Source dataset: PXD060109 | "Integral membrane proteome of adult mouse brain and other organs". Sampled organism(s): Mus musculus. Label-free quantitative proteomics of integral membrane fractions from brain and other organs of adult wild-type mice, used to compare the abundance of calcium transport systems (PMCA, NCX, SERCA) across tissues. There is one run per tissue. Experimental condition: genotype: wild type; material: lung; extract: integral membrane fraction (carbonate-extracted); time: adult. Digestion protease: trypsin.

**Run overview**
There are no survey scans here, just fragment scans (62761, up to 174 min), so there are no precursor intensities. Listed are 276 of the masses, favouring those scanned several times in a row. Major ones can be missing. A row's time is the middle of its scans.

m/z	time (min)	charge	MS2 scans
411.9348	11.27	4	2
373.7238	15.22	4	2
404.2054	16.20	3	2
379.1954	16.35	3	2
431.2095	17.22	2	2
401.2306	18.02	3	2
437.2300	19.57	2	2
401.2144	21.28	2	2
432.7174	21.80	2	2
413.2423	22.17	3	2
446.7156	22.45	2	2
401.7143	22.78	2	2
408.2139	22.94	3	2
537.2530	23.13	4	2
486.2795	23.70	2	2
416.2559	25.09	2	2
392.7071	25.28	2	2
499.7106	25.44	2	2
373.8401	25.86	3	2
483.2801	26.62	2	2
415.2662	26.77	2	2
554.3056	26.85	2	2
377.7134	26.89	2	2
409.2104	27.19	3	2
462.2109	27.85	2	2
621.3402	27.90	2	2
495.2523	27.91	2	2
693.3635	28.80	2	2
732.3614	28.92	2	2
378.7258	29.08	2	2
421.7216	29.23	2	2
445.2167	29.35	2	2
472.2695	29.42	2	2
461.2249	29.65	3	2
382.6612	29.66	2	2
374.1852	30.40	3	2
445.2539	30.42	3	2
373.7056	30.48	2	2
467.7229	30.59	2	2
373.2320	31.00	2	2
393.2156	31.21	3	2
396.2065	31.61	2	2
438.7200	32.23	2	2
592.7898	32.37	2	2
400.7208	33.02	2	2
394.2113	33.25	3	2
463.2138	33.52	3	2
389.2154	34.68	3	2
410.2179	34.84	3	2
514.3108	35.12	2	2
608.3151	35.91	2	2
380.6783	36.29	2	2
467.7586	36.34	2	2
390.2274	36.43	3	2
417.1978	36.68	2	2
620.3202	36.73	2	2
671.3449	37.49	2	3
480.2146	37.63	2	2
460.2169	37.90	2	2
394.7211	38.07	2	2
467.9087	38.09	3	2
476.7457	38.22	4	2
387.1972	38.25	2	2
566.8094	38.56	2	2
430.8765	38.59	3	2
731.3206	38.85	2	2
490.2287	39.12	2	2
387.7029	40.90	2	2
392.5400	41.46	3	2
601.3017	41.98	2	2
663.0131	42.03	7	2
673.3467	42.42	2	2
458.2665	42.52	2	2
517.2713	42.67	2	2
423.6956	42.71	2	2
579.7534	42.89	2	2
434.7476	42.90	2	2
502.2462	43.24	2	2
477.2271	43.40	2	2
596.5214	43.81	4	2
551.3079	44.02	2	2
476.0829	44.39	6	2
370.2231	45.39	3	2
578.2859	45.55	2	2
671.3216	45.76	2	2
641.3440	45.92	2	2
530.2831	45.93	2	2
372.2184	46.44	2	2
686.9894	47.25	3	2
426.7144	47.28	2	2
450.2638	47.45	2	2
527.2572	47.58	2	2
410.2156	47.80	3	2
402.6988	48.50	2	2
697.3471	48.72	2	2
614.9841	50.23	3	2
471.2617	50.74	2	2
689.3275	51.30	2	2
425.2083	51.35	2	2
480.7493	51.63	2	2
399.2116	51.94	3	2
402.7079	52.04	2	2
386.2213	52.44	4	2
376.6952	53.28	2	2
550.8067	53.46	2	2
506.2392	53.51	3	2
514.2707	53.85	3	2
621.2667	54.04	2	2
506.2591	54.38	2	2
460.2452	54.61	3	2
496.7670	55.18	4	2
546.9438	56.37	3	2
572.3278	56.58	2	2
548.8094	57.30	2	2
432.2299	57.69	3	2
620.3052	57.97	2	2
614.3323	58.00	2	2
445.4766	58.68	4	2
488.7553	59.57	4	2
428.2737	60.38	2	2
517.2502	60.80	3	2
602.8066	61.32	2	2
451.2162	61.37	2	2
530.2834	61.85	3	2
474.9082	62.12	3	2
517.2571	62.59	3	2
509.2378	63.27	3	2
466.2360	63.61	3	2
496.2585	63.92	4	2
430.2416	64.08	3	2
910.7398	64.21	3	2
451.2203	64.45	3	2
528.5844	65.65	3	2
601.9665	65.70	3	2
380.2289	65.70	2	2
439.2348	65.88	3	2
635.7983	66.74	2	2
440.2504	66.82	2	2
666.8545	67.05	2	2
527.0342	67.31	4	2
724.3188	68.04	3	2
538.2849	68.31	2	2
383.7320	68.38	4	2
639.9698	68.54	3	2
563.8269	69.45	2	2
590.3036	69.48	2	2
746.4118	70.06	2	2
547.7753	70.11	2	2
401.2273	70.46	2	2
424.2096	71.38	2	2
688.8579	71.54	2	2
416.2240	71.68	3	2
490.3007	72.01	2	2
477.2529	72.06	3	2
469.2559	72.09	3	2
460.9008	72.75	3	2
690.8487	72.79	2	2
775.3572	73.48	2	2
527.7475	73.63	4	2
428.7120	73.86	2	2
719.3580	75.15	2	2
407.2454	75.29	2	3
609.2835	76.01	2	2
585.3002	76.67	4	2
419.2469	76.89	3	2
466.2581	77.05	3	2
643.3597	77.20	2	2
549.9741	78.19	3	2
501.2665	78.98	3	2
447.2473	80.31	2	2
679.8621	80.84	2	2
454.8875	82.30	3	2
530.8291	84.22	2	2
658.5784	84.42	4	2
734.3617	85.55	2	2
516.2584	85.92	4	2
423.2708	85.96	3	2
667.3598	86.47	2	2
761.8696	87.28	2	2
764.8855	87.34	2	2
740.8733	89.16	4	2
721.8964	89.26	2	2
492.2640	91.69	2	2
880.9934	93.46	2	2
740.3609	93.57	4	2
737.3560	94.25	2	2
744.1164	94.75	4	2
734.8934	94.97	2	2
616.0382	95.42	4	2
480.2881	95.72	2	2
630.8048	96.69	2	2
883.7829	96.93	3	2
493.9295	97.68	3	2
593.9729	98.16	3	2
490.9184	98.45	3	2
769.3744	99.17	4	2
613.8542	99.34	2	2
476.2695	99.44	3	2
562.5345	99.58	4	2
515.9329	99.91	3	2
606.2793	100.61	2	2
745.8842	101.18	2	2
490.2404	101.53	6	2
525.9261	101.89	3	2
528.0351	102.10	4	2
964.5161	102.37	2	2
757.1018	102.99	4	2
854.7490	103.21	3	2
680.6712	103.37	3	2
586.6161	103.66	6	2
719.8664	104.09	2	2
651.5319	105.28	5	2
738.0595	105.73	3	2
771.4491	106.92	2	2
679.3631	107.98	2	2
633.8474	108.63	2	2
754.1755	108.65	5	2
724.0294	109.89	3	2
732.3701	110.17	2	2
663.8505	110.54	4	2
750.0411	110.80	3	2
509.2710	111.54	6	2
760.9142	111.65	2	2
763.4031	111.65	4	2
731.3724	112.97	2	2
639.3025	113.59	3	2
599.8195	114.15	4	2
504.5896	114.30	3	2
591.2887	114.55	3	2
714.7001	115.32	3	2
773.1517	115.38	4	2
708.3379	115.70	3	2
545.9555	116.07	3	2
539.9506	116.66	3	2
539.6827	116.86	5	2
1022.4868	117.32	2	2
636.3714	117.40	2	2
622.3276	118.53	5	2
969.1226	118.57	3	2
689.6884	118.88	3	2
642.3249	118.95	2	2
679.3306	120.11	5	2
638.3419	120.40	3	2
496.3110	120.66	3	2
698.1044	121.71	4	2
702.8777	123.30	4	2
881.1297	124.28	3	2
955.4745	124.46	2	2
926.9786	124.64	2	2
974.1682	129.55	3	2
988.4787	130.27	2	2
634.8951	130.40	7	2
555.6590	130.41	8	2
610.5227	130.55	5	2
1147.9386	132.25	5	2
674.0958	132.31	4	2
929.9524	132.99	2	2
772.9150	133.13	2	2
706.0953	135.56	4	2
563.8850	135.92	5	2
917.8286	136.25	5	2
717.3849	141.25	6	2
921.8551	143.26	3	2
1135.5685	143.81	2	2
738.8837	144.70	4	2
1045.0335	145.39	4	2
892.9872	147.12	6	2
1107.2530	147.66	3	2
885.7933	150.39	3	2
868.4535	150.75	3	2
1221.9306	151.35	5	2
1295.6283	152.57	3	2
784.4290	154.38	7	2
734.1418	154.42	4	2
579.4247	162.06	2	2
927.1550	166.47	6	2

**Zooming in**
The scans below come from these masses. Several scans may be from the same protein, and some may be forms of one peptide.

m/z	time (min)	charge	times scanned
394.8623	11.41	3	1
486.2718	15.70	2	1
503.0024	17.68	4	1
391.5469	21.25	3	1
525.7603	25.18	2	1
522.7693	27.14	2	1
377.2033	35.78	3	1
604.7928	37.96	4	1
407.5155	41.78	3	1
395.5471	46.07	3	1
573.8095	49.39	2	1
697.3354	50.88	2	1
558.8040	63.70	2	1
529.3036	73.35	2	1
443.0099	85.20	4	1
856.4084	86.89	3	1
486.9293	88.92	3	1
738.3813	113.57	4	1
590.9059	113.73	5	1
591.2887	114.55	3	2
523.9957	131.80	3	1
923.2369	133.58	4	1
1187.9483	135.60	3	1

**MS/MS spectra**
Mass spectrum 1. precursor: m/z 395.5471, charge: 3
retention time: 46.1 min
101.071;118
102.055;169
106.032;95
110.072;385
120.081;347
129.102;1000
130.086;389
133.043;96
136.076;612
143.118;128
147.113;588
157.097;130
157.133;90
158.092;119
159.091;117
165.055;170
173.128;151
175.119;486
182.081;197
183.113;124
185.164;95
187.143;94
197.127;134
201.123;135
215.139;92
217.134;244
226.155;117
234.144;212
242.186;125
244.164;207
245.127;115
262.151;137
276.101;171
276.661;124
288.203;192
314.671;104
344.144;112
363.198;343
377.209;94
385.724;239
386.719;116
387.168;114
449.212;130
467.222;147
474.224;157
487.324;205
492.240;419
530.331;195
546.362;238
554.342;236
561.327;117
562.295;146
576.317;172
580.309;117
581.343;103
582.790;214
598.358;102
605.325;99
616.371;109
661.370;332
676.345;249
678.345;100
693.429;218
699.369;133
What each peak is: 175.119 = y1 +R | 262.151 = y2 +S | 363.198 = y3 +T | 492.240 = y4 +E | 605.325 = y5 +L | 467.222 = b4 | 580.309 = b5 +L | 158.092 = y1-NH3 | 245.127 = y2-NH3 | 449.212 = b4-H2O | 562.295 = b5-H2O | 201.123 = a2 | 102.055 = imm E | 110.072 = imm H
Putative IDs:
1. VEHTLLETSR - near certain
From: KN motif and ankyrin repeat domain-containing protein 3 (Kank3, Q9Z1P7)

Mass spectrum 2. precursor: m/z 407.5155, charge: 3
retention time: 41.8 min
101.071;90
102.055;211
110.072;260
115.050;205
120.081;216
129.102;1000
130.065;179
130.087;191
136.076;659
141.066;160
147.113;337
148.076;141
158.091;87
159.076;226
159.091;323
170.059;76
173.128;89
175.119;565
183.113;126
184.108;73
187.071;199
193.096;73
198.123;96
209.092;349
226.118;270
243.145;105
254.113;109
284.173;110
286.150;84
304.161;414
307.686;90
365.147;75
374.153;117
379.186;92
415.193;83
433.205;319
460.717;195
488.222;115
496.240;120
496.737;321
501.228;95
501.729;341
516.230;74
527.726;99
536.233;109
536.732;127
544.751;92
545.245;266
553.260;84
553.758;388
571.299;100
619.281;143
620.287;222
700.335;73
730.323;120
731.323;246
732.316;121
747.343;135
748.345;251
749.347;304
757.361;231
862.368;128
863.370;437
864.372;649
What each peak is: 147.113 = y1 +K | 284.173 = y2 +H | 571.299 = y4 +TW | 286.150 = y4++ | 700.335 = y5 +E | 757.361 = y6 +G | 379.186 = y6++ | 460.717 = y7++ +Y | 115.050 = b2 +GG | 129.102 = y1-H2O | 130.087 = y1-NH3 | 516.230 = y8-H2O++ | 544.751 = y9-H2O++ | 102.055 = imm E | 110.072 = imm H | 136.076 = imm Y | 159.091 = imm W
Putative IDs:
1. GGGEYGETWHK - near certain
From: Prolyl endopeptidase (Prep, Q9QUR6)

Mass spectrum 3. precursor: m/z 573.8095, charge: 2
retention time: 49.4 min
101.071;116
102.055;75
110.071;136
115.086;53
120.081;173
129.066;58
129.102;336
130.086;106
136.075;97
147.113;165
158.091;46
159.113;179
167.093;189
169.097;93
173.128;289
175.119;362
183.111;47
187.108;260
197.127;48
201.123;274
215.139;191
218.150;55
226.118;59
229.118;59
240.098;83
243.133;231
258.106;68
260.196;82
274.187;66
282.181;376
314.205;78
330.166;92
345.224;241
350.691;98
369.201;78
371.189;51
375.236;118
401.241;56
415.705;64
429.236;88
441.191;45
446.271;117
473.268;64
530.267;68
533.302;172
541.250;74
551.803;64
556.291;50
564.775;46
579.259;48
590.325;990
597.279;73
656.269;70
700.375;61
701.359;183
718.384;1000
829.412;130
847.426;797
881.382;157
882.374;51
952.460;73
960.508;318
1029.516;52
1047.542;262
What each peak is: 175.119 = y1 +R | 274.187 = y2 +V | 375.236 = y3 +T | 446.271 = y4 +A | 533.302 = y5 +S | 590.325 = y6 +G | 718.384 = y7 +Q | 847.426 = y8 +E | 960.508 = y9 +L | 1047.542 = y10 +S | 187.108 = b2 +VS | 429.236 = b4 +LE | 158.091 = y1-NH3 | 700.375 = y7-H2O | 350.691 = y7-H2O++ | 829.412 = y8-H2O | 415.705 = y8-NH3++ | 169.097 = b2-H2O | 282.181 = b3-H2O | 159.113 = a2 | 401.241 = a4 | 173.128 = int SL-CO | 183.111 = int SL-H2O | 201.123 = int SL | 215.139 = int LE-CO | 240.098 = int EQ-H2O | 243.133 = int LE | 258.106 = int EQ | 330.166 = int SLE | 371.189 = int LEQ | 101.071 = imm Q | 102.055 = imm E
Putative IDs:
1. VSLEQGSATVR - near certain
From: Copper-transporting ATPase 2 (Atp7b, Q64446)

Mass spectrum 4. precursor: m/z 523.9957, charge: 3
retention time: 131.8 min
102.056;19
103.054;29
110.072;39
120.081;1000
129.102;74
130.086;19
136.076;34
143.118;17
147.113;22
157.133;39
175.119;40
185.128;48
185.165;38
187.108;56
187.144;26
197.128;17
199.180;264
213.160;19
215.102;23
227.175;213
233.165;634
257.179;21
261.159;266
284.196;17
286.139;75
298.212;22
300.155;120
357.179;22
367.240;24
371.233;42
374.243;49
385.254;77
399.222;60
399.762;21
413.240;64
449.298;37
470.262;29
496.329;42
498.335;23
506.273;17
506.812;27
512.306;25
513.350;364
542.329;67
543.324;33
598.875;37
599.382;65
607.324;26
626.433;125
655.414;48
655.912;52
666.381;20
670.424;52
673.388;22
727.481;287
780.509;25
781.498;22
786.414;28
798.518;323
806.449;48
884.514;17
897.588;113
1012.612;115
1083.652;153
What each peak is: 147.113 = y1 +K | 513.350 = y4 +PLR | 257.179 = y4++ | 626.433 = y5 +L | 727.481 = y6 +T | 798.518 = y7 +A | 399.762 = y7++ | 897.588 = y8 +V | 449.298 = y8++ | 1012.612 = y9 +D | 506.812 = y9++ | 1083.652 = y10 +A | 542.329 = y10++ | 598.875 = y11++ +L | 655.414 = y12++ +L | 261.159 = b2 +FL | 374.243 = b3 +L | 673.388 = b6 +LAD | 129.102 = y1-H2O | 130.086 = y1-NH3 | 780.509 = y7-H2O | 781.498 = y7-NH3 | 233.165 = a2 | 157.133 = int LA-CO | 185.128 = int LA | 187.108 = int DV-CO | 199.180 = int LL-CO | 215.102 = int DV | 227.175 = int LL | 286.139 = int ADV | 298.212 = int LLA | 300.155 = int LAD | 357.179 = int ADVA | 399.222 = int LADV | 413.240 = int LLAD | 120.081 = imm F | 655.912 = y12++ iso1
Putative IDs:
1. FLLLADVATLPLRK - near certain
From: Copper-transporting ATPase 2 (Atp7b, Q64446)

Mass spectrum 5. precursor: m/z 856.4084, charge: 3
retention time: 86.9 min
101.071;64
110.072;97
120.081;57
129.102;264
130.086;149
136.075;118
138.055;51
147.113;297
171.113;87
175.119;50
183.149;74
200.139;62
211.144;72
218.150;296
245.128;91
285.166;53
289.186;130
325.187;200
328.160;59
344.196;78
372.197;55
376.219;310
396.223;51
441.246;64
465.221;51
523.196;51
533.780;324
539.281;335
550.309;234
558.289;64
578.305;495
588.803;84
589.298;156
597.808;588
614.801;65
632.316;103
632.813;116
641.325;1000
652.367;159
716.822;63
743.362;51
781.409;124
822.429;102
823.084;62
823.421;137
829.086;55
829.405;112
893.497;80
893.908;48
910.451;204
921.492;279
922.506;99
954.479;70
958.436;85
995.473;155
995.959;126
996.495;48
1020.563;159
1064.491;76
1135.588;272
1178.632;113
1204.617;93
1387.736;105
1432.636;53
What each peak is: 147.113 = y1 +K | 218.150 = y2 +A | 289.186 = y3 +A | 376.219 = y4 +S | 539.281 = y5 +Y | 652.367 = y6 +I | 781.409 = y7 +E | 910.451 = y8 +E | 533.780 = y9++ +R | 597.808 = y10++ +Q | 641.325 = y11++ +S | 1432.636 = y12 +C[+47.9847] | 716.822 = y12++ | 995.473 = y17++ | 171.113 = b2 +LG | 441.246 = b5 +AQA | 578.305 = b6 +H | 822.429 = b8 +PF | 921.492 = b9 +V | 1020.563 = b10 +V | 1135.588 = b11 +D | 893.908 = b16++ | 958.436 = b17++ +E | 129.102 = y1-H2O | 130.086 = y1-NH3 | 200.139 = y2-H2O | 588.803 = y10-H2O++ | 589.298 = y10-NH3++ | 632.316 = y11-H2O++ | 632.813 = y11-NH3++ | 550.309 = a6 | 893.497 = a9 | 245.128 = int PF | 285.166 = int QR | 328.160 = int GAQA | 344.196 = int PFV | 372.197 = int SQR | 523.196 = int C[+47.9847]SQR | 558.289 = int PFVVD | 101.071 = imm Q | 110.072 = imm H | 120.081 = imm F | 136.075 = imm Y
Putative IDs:
1. LGAQAHPFVVDC[+47.9847]SQREEIYSAAK - very likely
From: Estradiol 17-beta-dehydrogenase 11 (Hsd17b11, Q9EQ06)

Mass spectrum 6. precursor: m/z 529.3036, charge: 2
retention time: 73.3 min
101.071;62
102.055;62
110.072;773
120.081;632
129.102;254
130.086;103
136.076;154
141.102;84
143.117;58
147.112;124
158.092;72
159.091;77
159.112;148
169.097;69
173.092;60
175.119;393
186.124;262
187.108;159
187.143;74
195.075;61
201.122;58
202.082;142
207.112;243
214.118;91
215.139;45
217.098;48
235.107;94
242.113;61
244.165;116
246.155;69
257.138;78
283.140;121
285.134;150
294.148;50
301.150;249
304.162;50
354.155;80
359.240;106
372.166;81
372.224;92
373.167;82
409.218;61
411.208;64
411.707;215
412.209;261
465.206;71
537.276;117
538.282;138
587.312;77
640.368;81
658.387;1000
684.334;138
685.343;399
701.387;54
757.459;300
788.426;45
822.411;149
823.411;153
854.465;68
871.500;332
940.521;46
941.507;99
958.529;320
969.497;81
What each peak is: 175.119 = y1 +R | 246.155 = y2 +A | 359.240 = y3 +L | 658.387 = y6 +EGI | 757.459 = y7 +V | 871.500 = y8 +N | 958.529 = y9 +S | 187.108 = b2 +VS | 301.150 = b3 +N | 158.092 = y1-NH3 | 854.465 = y8-NH3 | 940.521 = y9-H2O | 941.507 = y9-NH3 | 169.097 = b2-H2O | 283.140 = b3-H2O | 159.112 = a2 | 102.055 = imm E
Putative IDs:
1. VSNVEGILAR - near certain
From: Copper-transporting ATPase 2 (Atp7b, Q64446)

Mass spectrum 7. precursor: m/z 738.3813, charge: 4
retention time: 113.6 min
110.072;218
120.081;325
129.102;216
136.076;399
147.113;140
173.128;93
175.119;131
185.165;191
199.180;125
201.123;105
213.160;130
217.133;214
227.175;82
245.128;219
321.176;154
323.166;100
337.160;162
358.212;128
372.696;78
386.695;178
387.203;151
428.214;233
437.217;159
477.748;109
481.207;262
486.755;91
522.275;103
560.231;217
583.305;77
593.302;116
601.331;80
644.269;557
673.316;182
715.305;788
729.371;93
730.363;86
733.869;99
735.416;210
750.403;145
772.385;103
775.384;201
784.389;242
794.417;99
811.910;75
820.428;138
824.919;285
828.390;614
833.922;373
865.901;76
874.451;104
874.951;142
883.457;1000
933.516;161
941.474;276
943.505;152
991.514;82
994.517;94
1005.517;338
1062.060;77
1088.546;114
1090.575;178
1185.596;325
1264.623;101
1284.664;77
What each peak is: 147.113 = y1 +K | 321.176 = y3 +SS | 481.207 = y4 +C[+57.0215] | 644.269 = y5 +Y | 715.305 = y6 +A | 828.390 = y7 +L | 941.474 = y8 +L | 1088.546 = y9 +F | 1185.596 = y10 +P | 593.302 = y10++ | 1284.664 = y11 +V | 560.231 = b5 | 673.316 = b6 +I | 337.160 = b6++ | 772.385 = b7 +V | 386.695 = b7++ | 437.217 = b8++ +T | 486.755 = b9++ +V | 522.275 = b10++ +A | 733.869 = b15++ | 784.389 = b16++ +T | 833.922 = b17++ +V | 883.457 = b18++ +V | 1005.517 = b20++ +PF | 1062.060 = b21++ +L | 129.102 = y1-H2O | 428.214 = b8-H2O++ | 477.748 = b9-H2O++ | 775.384 = b16-H2O++ | 824.919 = b17-H2O++ | 874.451 = b18-H2O++ | 874.951 = b18-NH3++ | 173.128 = int VT-CO | 185.165 = int IV-CO | 199.180 = int LL-CO | 201.123 = int VT | 213.160 = int IV | 217.133 = int PF-CO | 227.175 = int LL | 245.128 = int PF | 358.212 = int PFL | 110.072 = imm H | 120.081 = imm F | 136.076 = imm Y
Putative IDs:
1. NNHGHIVTVASAAGHTVVPFLLAYC[+57.0215]SSK - near certain
From: Estradiol 17-beta-dehydrogenase 11 (Hsd17b11, Q9EQ06)

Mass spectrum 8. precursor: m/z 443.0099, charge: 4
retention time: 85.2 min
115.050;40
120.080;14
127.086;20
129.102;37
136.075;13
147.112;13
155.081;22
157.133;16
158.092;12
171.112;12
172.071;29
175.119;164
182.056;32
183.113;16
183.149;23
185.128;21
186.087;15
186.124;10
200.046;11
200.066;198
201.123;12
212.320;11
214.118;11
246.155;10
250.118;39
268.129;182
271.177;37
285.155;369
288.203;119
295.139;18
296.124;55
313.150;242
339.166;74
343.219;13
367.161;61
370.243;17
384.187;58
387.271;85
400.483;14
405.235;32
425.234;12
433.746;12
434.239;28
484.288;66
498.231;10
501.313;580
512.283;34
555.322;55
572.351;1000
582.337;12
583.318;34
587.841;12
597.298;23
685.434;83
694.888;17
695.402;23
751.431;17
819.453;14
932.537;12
What each peak is: 147.112 = y1 +K | 819.453 = y7 | 932.537 = y8 +L | 587.841 = y10++ +NK | 694.888 = y12++ +DV | 751.431 = y13++ +I | 400.483 = y14++++ +P | 171.112 = b2 +LG | 129.102 = y1-H2O
Putative IDs:
1. LGPIDVNKLESTNLKK - very likely
From: Copper-transporting ATPase 2 (Atp7b, Q64446)

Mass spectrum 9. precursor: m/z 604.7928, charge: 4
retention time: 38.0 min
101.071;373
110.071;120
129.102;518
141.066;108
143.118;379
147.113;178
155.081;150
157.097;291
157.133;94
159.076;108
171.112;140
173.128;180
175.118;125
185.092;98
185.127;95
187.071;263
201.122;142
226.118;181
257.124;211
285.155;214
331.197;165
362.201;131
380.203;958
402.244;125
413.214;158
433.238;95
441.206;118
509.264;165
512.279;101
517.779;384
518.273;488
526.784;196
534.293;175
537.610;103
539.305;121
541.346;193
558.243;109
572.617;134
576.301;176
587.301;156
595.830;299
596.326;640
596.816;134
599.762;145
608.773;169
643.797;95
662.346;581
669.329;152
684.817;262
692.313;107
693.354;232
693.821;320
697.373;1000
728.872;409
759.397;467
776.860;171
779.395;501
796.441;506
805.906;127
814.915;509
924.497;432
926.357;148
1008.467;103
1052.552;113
What each peak is: 147.113 = y1 +K | 362.201 = y3 +SQ | 433.238 = y4 +A | 662.346 = y7 +GAT | 759.397 = y8 +P | 380.203 = y8++ | 171.112 = b2 +GL | 693.821 = b14++ | 129.102 = y1-H2O | 684.817 = b14-H2O++ | 776.860 = b16-H2O++ | 143.118 = a2 | 226.118 = int PGA | 101.071 = imm Q | 110.071 = imm H
Putative IDs:
1. GLPTHQGPGHSSETPSSPGATASQK - very likely
From: Copper-transporting ATPase 2 (Atp7b, Q64446)
Likely also present: GVQQVTGHGGLR [z=2] - 157.097 = b2 | 175.118 = y1 | 285.155 = b3 | 402.244 = y4 | 413.214 = b4 | 512.279 = b5 | 539.305 = y5 | 596.326 = y6 | 697.373 = y7 | 796.441 = y8 | 924.497 = y9 | 1052.552 = y10

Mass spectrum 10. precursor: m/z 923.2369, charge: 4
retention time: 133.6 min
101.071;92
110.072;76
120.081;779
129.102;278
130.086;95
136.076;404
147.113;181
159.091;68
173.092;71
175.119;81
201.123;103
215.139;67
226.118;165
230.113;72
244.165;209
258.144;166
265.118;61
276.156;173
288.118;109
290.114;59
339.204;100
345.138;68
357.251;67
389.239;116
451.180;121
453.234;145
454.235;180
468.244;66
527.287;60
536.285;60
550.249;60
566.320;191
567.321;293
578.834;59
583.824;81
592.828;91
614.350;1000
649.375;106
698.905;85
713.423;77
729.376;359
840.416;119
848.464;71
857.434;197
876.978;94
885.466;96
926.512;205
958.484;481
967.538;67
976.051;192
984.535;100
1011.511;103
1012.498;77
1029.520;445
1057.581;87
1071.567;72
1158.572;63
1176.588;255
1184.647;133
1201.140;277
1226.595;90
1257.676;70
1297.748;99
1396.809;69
What each peak is: 147.113 = y1 +K | 276.156 = y2 +E | 389.239 = y3 +I | 729.376 = y6 +DPQ | 857.434 = y7 +Q | 958.484 = y8 +T | 1029.520 = y9 +A | 1176.588 = y10 +F | 614.350 = b5 | 713.423 = b6 +V | 885.466 = b8 +GD | 984.535 = b9 +V | 1071.567 = b10 +S | 536.285 = b10++ | 1184.647 = b11 +I | 592.828 = b11++ | 1297.748 = b12 +L | 649.375 = b12++ | 1396.809 = b13 +V | 698.905 = b13++ | 848.464 = b16++ +NNA | 876.978 = b17++ +G | 926.512 = b18++ +V | 976.051 = b19++ +V | 1057.581 = b20++ +Y | 1201.140 = b23++ +TAD | 1257.676 = b24++ +L | 129.102 = y1-H2O | 130.086 = y1-NH3 | 258.144 = y2-H2O | 840.416 = y7-NH3 | 1011.511 = y9-H2O | 1012.498 = y9-NH3 | 1158.572 = y10-H2O | 527.287 = b10-H2O++ | 583.824 = b11-H2O++ | 967.538 = b19-NH3++ | 173.092 = int TA | 201.123 = int SI | 226.118 = int PQ | 230.113 = int TQ | 265.118 = int YT | 288.118 = int TAD | 339.204 = int PQI | 345.138 = int TQD | 451.180 = int YTAD | 468.244 = int PQIE | 101.071 = imm Q | 120.081 = imm F | 136.076 = imm Y
Putative IDs:
1. KVKEEVGDVSILVNNAGVVYTADLFATQDPQIEK - near certain
From: Estradiol 17-beta-dehydrogenase 11 (Hsd17b11, Q9EQ06)

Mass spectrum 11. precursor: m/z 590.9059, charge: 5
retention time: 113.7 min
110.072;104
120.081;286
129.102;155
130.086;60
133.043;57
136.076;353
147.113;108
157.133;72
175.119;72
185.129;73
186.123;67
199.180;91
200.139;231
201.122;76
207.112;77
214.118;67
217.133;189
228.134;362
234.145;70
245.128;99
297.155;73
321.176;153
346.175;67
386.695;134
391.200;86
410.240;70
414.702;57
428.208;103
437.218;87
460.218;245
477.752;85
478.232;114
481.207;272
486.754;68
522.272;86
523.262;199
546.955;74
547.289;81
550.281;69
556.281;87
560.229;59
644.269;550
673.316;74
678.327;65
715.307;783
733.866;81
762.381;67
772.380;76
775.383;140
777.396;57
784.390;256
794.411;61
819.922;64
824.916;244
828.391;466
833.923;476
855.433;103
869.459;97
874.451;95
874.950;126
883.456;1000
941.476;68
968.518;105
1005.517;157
The same neutral mass as scan 7, in a different charge state and at about the same time. The peaks in common include scan 7's b20++, y1, y3, y4, y5, y6, y7 and y8.
What each peak is: 147.113 = y1 +K | 234.145 = y2 +S | 321.176 = y3 +S | 481.207 = y4 +C[+57.0215] | 644.269 = y5 +Y | 715.307 = y6 +A | 828.391 = y7 +L | 414.702 = y7++ | 941.476 = y8 +L | 560.229 = b5 | 673.316 = b6 +I | 772.380 = b7 +V | 386.695 = b7++ | 437.218 = b8++ +T | 486.754 = b9++ +V | 522.272 = b10++ +A | 733.866 = b15++ | 784.390 = b16++ +T | 523.262 = b16+++ | 833.923 = b17++ +V | 556.281 = b17+++ | 883.456 = b18++ +V | 1005.517 = b20++ +PF | 129.102 = y1-H2O | 130.086 = y1-NH3 | 477.752 = b9-H2O++ | 775.383 = b16-H2O++ | 824.916 = b17-H2O++ | 874.451 = b18-H2O++ | 874.950 = b18-NH3++ | 157.133 = int LA-CO | 185.129 = int LA | 201.122 = int VT | 217.133 = int PF-CO | 245.128 = int PF | 110.072 = imm H | 120.081 = imm F | 133.043 = imm C(cam) | 136.076 = imm Y
Putative IDs:
1. NNHGHIVTVASAAGHTVVPFLLAYC[+57.0215]SSK - near certain
From: Estradiol 17-beta-dehydrogenase 11 (Hsd17b11, Q9EQ06)

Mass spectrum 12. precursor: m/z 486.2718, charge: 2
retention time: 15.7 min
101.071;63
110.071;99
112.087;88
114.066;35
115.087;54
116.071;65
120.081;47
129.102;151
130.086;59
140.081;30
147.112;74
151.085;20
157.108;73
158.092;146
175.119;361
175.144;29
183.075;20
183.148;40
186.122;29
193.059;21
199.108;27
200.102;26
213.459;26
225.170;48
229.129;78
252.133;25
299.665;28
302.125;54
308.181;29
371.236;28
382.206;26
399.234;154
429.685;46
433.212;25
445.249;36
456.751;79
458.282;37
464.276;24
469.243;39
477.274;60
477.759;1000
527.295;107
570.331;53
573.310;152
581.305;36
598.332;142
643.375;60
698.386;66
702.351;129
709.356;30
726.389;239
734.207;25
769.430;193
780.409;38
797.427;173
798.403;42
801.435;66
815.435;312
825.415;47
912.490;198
What each peak is: 175.119 = y1 +R | 445.249 = y4 +AQA | 573.310 = y5 +Q | 702.351 = y6 +E | 815.435 = y7 +L | 399.234 = b3 +RLE | 527.295 = b4 +Q | 598.332 = b5 +A | 299.665 = b5++ | 726.389 = b6 +Q | 797.427 = b7 +A | 157.108 = y1-H2O | 158.092 = y1-NH3 | 229.129 = y2-NH3 | 798.403 = y7-NH3 | 382.206 = b3-NH3 | 581.305 = b5-NH3 | 709.356 = b6-NH3 | 780.409 = b7-NH3 | 371.236 = a3 | 570.331 = a5 | 769.430 = a7 | 477.274 = precursor-H2O++ | 477.759 = precursor-NH3++ | 200.102 = int QA | 101.071 = imm Q | 112.087 = imm R-NH3
Putative IDs:
1. RLEQAQAR - near certain
From: KN motif and ankyrin repeat domain-containing protein 3 (Kank3, Q9Z1P7)

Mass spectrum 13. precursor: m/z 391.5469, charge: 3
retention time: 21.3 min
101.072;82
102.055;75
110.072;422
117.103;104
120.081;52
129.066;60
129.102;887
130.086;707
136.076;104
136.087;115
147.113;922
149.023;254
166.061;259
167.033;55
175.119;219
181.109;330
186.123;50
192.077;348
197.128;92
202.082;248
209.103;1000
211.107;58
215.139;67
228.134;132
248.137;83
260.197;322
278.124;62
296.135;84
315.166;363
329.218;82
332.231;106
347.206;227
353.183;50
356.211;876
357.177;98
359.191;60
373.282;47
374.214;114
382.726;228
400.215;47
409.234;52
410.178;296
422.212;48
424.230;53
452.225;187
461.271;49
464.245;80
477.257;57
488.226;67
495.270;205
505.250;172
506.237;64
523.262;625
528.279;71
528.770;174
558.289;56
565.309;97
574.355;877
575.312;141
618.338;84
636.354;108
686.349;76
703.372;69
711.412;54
What each peak is: 147.113 = y1 +K | 332.231 = y3 +GK | 461.271 = y4 +E | 575.312 = y5 +N | 703.372 = y6 +Q | 228.134 = b2 +VQ | 357.177 = b3 +E | 129.102 = y1-H2O | 130.086 = y1-NH3 | 558.289 = y5-NH3 | 686.349 = y6-NH3 | 400.215 = y7-NH3++ | 464.245 = y8-H2O++ | 528.279 = y9-H2O++ | 528.770 = y9-NH3++ | 211.107 = b2-NH3 | 505.250 = b9-NH3++ | 315.166 = int EGK | 101.072 = imm Q | 102.055 = imm E
Putative IDs:
1. VQELQNEGKK - near certain
From: Copper-transporting ATPase 2 (Atp7b, Q64446)
Likely also present: AHSNILK [z=2] - 209.103 = b2 | 260.197 = y2 | 296.135 = b3 | 373.282 = y3 | 410.178 = b4 | 523.262 = b5 | 574.355 = y5 | 711.412 = y6

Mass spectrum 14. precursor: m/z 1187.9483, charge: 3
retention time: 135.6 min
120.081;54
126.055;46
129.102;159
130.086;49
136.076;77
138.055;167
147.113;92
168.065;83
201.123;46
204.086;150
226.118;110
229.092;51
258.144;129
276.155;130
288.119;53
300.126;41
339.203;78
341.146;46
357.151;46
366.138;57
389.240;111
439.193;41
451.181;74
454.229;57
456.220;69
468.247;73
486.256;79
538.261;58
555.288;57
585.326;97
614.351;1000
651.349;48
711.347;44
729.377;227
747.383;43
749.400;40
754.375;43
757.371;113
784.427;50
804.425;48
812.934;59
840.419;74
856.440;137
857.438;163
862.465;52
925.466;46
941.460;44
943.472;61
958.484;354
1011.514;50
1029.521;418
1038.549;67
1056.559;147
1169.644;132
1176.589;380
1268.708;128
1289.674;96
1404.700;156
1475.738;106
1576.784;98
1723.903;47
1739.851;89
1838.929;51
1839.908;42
Compared with scan 10, the neutral mass is about 128.10 Da lighter. Shared peaks include scan 10's y1, y2, y3, y6, y7, y8, y9 and y10. Moved by the same mass: scan 10's b5 to 486.256 (b4 here), b6 to 585.326 (b5 here), b8 to 757.371 (b7 here), b9 to 856.440 (b8 here), b10 to 943.472 (b9 here).
What each peak is: 147.113 = y1 +K | 276.155 = y2 +E | 389.240 = y3 +I | 614.351 = y5 +PQ | 729.377 = y6 +D | 857.438 = y7 +Q | 958.484 = y8 +T | 1029.521 = y9 +A | 1176.589 = y10 +F | 1289.674 = y11 +L | 1404.700 = y12 +D | 1475.738 = y13 +A | 1576.784 = y14 +T | 1739.851 = y15 +Y | 1838.929 = y16 +V | 486.256 = b4 | 585.326 = b5 +V | 757.371 = b7 +GD | 856.440 = b8 +V | 943.472 = b9 +S | 1056.559 = b10 +I | 1169.644 = b11 +L | 1268.708 = b12 +V | 784.427 = b15++ +NNA | 812.934 = b16++ +G | 862.465 = b17++ +V | 129.102 = y1-H2O | 130.086 = y1-NH3 | 258.144 = y2-H2O | 941.460 = y8-NH3 | 1011.514 = y9-H2O | 339.203 = b3-H2O | 468.247 = b4-H2O | 925.466 = b9-H2O | 1038.549 = b10-H2O | 804.425 = b16-NH3++ | 201.123 = int SI | 226.118 = int PQ | 229.092 = int NN | 288.119 = int TAD | 341.146 = int QDP | 357.151 = int NNAG | 451.181 = int YTAD | 454.229 = int DPQI | 120.081 = imm F | 136.076 = imm Y
Putative IDs:
1. VKEEVGDVSILVNNAGVVYTADLFATQDPQIEK - near certain
From: Estradiol 17-beta-dehydrogenase 11 (Hsd17b11, Q9EQ06)

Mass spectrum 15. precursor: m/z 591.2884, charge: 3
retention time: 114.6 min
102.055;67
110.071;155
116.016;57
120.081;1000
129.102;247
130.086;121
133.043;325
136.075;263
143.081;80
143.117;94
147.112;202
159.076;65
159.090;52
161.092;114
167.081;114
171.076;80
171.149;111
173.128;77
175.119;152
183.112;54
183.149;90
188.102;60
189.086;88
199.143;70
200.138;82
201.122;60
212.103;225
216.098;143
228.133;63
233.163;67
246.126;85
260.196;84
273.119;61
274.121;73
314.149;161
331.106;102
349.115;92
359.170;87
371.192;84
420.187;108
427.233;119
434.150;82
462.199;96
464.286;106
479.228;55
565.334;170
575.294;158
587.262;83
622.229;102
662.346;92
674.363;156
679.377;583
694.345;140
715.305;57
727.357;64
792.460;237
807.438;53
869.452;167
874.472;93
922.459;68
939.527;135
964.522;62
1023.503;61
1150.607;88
What each peak is: 147.112 = y1 +K | 260.196 = y2 +I | 464.286 = y4 +GF | 565.334 = y5 +T | 679.377 = y6 +N | 792.460 = y7 +I | 939.527 = y8 +F | 189.086 = b2 +TS | 349.115 = b3 +C[+57.0215] | 462.199 = b4 +L | 622.229 = b5 +C[+57.0215] | 129.102 = y1-H2O | 130.086 = y1-NH3 | 662.346 = y6-NH3 | 171.076 = b2-H2O | 331.106 = b3-H2O | 161.092 = a2 | 159.076 = int TG | 188.102 = int NT-CO | 200.138 = int IN-CO | 212.103 = int PN | 216.098 = int NT | 228.133 = int IN | 246.126 = int C[+57.0215]L-CO | 273.119 = int NTG | 274.121 = int C[+57.0215]L | 359.170 = int PNF | 420.187 = int NTGF | 434.150 = int C[+57.0215]LC[+57.0215] | 120.081 = imm F | 133.043 = imm C(cam)
Putative IDs:
1. TSC[+57.0215]LC[+57.0215]PNFINTGFIK - near certain
From: Estradiol 17-beta-dehydrogenase 11 (Hsd17b11, Q9EQ06)

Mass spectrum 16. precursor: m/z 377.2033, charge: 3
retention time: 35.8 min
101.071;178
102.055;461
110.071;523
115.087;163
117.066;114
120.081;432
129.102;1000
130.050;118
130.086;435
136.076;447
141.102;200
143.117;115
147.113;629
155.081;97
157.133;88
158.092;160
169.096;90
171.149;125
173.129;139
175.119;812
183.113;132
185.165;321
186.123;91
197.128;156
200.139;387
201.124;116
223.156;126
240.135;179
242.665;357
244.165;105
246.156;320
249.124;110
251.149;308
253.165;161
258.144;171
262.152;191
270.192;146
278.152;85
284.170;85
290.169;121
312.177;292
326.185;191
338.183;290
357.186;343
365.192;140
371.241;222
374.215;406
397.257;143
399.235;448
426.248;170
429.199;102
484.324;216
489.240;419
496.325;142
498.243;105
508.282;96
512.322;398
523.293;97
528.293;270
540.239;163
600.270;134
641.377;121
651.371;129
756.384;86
What each peak is: 175.119 = y1 +R | 246.156 = y2 +A | 374.215 = y3 +Q | 489.240 = y4 +D | 270.192 = b2 +LR | 399.235 = b3 +E | 512.322 = b4 +L | 756.384 = b6 +ED | 158.092 = y1-NH3 | 357.186 = y3-NH3 | 600.270 = y5-H2O | 253.165 = b2-NH3 | 312.177 = b5-H2O++ | 371.241 = a3 | 484.324 = a4 | 101.071 = imm Q | 102.055 = imm E
Putative IDs:
1. LRELEDQAR - near certain
From: KN motif and ankyrin repeat domain-containing protein 3 (Kank3, Q9Z1P7)

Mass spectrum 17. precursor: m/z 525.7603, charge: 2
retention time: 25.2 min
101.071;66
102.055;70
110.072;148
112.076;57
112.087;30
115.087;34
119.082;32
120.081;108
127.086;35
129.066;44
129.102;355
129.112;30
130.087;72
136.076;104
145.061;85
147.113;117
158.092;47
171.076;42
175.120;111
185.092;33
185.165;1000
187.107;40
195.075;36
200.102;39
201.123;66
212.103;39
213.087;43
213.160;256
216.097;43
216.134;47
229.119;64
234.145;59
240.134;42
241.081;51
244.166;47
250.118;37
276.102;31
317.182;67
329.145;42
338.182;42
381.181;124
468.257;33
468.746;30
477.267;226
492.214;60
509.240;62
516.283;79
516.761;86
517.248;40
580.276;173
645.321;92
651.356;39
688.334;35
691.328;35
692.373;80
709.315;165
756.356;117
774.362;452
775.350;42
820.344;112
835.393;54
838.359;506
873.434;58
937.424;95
What each peak is: 147.113 = y1 +K | 234.145 = y2 +S | 381.181 = y3 +M[+15.9949] | 509.240 = y4 +Q | 580.276 = y5 +A | 709.315 = y6 +E | 838.359 = y7 +E | 937.424 = y8 +V | 213.160 = b2 +LV | 129.102 = y1-H2O | 130.087 = y1-NH3 | 216.134 = y2-H2O | 317.182 = y3-CH4SO | 492.214 = y4-NH3 | 645.321 = y6-CH4SO | 774.362 = y7-CH4SO | 820.344 = y7-H2O | 873.434 = y8-CH4SO | 185.165 = a2 | 516.761 = precursor-H2O++ | 517.248 = precursor-NH3++ | 200.102 = int AQ | 201.123 = int VE-CO | 229.119 = int VE | 276.102 = int QM[+15.9949] | 329.145 = int EAQ | 101.071 = imm Q | 102.055 = imm E
Putative IDs:
1. LVEEAQM[+15.9949]SK - near certain
From: Copper-transporting ATPase 2 (Atp7b, Q64446)

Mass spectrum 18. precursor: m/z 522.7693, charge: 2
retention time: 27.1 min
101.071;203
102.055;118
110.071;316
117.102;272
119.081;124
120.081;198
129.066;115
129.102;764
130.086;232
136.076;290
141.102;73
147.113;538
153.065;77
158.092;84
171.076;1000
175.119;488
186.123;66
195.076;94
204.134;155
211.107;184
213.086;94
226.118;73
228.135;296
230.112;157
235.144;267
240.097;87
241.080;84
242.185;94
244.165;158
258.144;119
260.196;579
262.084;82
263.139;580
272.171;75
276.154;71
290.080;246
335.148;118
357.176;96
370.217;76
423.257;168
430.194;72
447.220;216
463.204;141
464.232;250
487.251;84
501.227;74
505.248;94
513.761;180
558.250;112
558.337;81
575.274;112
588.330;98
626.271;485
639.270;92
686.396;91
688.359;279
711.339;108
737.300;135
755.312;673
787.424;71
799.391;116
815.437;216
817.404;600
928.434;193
Relative to scan 13, the neutral mass is about 128.09 Da lighter. The peaks in common include scan 13's b2, b3 and y1. Moved by the same mass: scan 13's y3 to 204.134 (y2 here), y5 to 447.220 (y4 here), y6 to 575.274 (y5 here).
What each peak is: 147.113 = y1 +K | 204.134 = y2 +G | 447.220 = y4 +NE | 575.274 = y5 +Q | 688.359 = y6 +L | 817.404 = y7 +E | 228.135 = b2 +VQ | 357.176 = b3 +E | 129.102 = y1-H2O | 130.086 = y1-NH3 | 186.123 = y2-H2O | 430.194 = y4-NH3 | 558.250 = y5-NH3 | 799.391 = y7-H2O | 928.434 = y8-NH3 | 464.232 = y8-H2O++ | 211.107 = b2-NH3 | 513.761 = precursor-H2O++ | 101.071 = imm Q | 102.055 = imm E
Putative IDs:
1. VQELQNEGK - near certain
From: Copper-transporting ATPase 2 (Atp7b, Q64446)

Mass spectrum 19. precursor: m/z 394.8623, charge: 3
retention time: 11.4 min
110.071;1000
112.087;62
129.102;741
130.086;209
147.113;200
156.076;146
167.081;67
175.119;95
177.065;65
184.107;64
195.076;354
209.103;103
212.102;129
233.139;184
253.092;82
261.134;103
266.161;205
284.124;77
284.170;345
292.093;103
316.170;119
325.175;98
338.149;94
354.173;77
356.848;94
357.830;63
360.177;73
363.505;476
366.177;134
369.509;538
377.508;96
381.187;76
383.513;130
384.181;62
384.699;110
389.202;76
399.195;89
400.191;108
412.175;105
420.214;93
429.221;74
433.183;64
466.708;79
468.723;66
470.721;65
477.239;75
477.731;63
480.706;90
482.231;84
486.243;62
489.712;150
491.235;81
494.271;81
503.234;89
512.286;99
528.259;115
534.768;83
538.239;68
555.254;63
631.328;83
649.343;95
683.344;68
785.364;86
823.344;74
What each peak is: 147.113 = y1 +K | 284.170 = y2 +H | 399.195 = y3 +D | 512.286 = y4 +L | 649.343 = y5 +H | 325.175 = y5++ | 429.221 = y7++ +AH | 486.243 = y8++ +N | 534.768 = y9++ +P | 356.848 = y9+++ | 212.102 = b2 +NP | 129.102 = y1-H2O | 130.086 = y1-NH3 | 266.161 = y2-H2O | 381.187 = y3-H2O | 494.271 = y4-H2O | 631.328 = y5-H2O | 316.170 = y5-H2O++ | 384.699 = y6-H2O++ | 420.214 = y7-H2O++ | 477.239 = y8-H2O++ | 477.731 = y8-NH3++ | 195.076 = b2-NH3 | 384.181 = b7-NH3++ | 184.107 = a2 | 209.103 = int AH | 253.092 = int DH | 366.177 = int HLD | 503.234 = int HHLD | 110.071 = imm H
Putative IDs:
1. NPNAHHLDHK - near certain
From: Copper-transporting ATPase 2 (Atp7b, Q64446)

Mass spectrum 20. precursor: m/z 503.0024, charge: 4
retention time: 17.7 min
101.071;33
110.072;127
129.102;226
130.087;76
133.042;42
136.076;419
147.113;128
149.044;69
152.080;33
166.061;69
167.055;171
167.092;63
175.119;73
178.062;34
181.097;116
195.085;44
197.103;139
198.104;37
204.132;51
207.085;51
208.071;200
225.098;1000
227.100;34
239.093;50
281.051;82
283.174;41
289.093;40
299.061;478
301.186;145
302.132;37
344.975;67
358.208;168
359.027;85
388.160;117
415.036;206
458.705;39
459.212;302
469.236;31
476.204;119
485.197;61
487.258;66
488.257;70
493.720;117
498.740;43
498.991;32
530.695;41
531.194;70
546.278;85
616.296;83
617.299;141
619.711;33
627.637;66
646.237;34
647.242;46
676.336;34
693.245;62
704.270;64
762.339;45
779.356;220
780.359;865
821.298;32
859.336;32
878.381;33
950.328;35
What each peak is: no assignments
Putative IDs: none found
Several fragments fit a peptide of similar m/z: SHYEEGPGK [z=2] - 147.113 = y1 | 204.132 = y2 | 225.098 = b2 | 301.186 = y3 | 358.208 = y4 | 388.160 = b3 | 616.296 = y6 | 779.356 = y7

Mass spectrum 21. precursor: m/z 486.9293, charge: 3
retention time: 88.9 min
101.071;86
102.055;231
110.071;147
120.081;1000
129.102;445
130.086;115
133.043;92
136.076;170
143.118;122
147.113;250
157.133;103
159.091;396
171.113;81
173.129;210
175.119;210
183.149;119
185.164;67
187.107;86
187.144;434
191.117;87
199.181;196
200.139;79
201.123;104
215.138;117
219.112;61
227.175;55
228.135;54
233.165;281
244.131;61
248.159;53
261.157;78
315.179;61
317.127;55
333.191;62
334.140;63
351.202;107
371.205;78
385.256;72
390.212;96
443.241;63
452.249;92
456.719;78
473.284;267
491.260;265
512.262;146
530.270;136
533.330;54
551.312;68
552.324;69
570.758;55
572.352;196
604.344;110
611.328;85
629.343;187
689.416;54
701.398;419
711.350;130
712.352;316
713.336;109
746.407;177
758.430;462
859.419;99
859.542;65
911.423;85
What each peak is: 147.113 = y1 +K | 333.191 = y2 +W | 390.212 = y3 +G | 491.260 = y4 +T | 604.344 = y5 +L | 701.398 = y6 +P | 351.202 = y6++ | 315.179 = b2 +KW | 443.241 = b3 +Q | 530.270 = b4 +S | 629.343 = b5 +V | 129.102 = y1-H2O | 130.086 = y1-NH3 | 512.262 = b4-H2O | 611.328 = b5-H2O | 101.071 = imm Q | 102.055 = imm E | 159.091 = imm W
Putative IDs:
1. KWQSVEPLTGWK - near certain
From: Thioredoxin-related transmembrane protein 4 (Tmx4, Q8C0L0)

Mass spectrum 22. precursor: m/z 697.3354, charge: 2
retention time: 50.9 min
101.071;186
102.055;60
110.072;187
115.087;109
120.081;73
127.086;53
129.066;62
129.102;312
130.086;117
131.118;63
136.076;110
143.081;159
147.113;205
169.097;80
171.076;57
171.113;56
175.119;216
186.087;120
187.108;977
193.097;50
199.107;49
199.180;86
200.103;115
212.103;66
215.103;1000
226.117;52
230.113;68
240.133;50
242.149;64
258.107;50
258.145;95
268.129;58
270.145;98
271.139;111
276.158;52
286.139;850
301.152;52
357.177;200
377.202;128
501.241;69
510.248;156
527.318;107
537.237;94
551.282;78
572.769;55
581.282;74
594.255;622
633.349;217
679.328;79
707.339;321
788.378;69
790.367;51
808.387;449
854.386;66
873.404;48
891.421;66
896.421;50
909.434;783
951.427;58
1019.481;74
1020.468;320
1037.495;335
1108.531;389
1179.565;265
What each peak is: 147.113 = y1 +K | 276.158 = y2 +E | 377.202 = y3 +T | 537.237 = y4 +C[+57.0215] | 594.255 = y5 +G | 707.339 = y6 +L | 808.387 = y7 +T | 909.434 = y8 +T | 1037.495 = y9 +Q | 1108.531 = y10 +A | 1179.565 = y11 +A | 215.103 = b2 +DV | 286.139 = b3 +A | 357.177 = b4 +A | 129.102 = y1-H2O | 130.086 = y1-NH3 | 891.421 = y8-H2O | 1019.481 = y9-H2O | 1020.468 = y9-NH3 | 510.248 = y9-H2O++ | 581.282 = y11-H2O++ | 268.129 = b3-H2O | 187.108 = a2 | 258.145 = a3 | 115.087 = int AA-CO | 143.081 = int AA | 171.113 = int VA | 200.103 = int AQ | 212.103 = int QT-H2O | 230.113 = int QT | 242.149 = int VAA | 271.139 = int AAQ | 301.152 = int AQT | 101.071 = imm Q | 102.055 = imm E
Putative IDs:
1. DVAAQTTLGC[+57.0215]TEK - near certain
From: KN motif and ankyrin repeat domain-containing protein 3 (Kank3, Q9Z1P7)

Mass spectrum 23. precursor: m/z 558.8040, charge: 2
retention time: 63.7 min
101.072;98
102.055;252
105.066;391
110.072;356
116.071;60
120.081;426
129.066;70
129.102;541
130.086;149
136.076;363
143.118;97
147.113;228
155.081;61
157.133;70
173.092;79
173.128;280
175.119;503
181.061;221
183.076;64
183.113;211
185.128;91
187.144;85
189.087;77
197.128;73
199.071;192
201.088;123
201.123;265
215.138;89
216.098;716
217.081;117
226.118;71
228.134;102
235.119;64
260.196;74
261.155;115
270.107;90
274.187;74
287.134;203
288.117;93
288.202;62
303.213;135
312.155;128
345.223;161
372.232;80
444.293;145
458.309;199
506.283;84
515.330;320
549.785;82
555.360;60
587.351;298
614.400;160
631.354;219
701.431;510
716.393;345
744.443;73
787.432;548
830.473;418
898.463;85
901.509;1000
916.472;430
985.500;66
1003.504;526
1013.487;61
What each peak is: 175.119 = y1 +R | 288.202 = y2 +L | 444.293 = y4 +GV | 515.330 = y5 +A | 614.400 = y6 +V | 701.431 = y7 +S | 830.473 = y8 +E | 901.509 = y9 +A | 216.098 = b2 +SQ | 287.134 = b3 +A | 506.283 = y10-H2O++ | 199.071 = b2-NH3 | 270.107 = b3-NH3 | 228.134 = int VAG | 288.117 = int AES | 101.072 = imm Q | 102.055 = imm E
Putative IDs:
1. SQAESVAGVLR - near certain
From: KN motif and ankyrin repeat domain-containing protein 3 (Kank3, Q9Z1P7)

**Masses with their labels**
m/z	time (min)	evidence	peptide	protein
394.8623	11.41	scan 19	NPNAHHLDHK	Atp7b
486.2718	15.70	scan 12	RLEQAQAR	Kank3
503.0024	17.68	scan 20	unlabelled	-
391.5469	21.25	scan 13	VQELQNEGKK	Atp7b
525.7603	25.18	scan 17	LVEEAQM[+15.9949]SK	Atp7b
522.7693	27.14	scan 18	VQELQNEGK	Atp7b
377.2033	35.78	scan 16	LRELEDQAR	Kank3
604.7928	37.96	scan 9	GLPTHQGPGHSSETPSSPGATASQK	Atp7b
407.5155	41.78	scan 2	GGGEYGETWHK	Prep
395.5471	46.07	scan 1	VEHTLLETSR	Kank3
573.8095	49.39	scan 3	VSLEQGSATVR	Atp7b
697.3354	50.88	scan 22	DVAAQTTLGC[+57.0215]TEK	Kank3
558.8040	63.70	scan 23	SQAESVAGVLR	Kank3
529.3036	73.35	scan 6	VSNVEGILAR	Atp7b
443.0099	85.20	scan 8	LGPIDVNKLESTNLKK	Atp7b
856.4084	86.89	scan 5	LGAQAHPFVVDC[+47.9847]SQREEIYSAAK	Hsd17b11
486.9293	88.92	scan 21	KWQSVEPLTGWK	Tmx4
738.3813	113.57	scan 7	NNHGHIVTVASAAGHTVVPFLLAYC[+57.0215]SSK	Hsd17b11
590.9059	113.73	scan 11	NNHGHIVTVASAAGHTVVPFLLAYC[+57.0215]SSK	Hsd17b11
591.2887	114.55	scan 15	TSC[+57.0215]LC[+57.0215]PNFINTGFIK	Hsd17b11
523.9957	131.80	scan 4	FLLLADVATLPLRK	Atp7b
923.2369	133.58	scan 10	KVKEEVGDVSILVNNAGVVYTADLFATQDPQIEK	Hsd17b11
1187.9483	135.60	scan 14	VKEEVGDVSILVNNAGVVYTADLFATQDPQIEK	Hsd17b11

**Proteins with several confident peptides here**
- Scans 1, 12, 16, 22 and 23: 5 peptides of KN motif and ankyrin repeat domain-containing protein 3 (Kank3, Q9Z1P7). These scans cover residues 129-146, 196-204, 393-405 and 576-586 of its 791 residues.
- Scans 3, 4, 6, 8, 9, 13, 17, 18 and 19: 9 peptides of Copper-transporting ATPase 2 (Atp7b, Q64446). These scans cover residues 101-111, 229-244, 467-491, 637-646, 904-912, 1044-1057, 1108-1117 and 1249-1258 of its 1462 residues.
- Scans 5, 7, 10, 11, 14 and 15: 5 peptides of Estradiol 17-beta-dehydrogenase 11 (Hsd17b11, Q9EQ06). These scans cover residues 83-139, 162-189 and 213-227 of its 298 residues.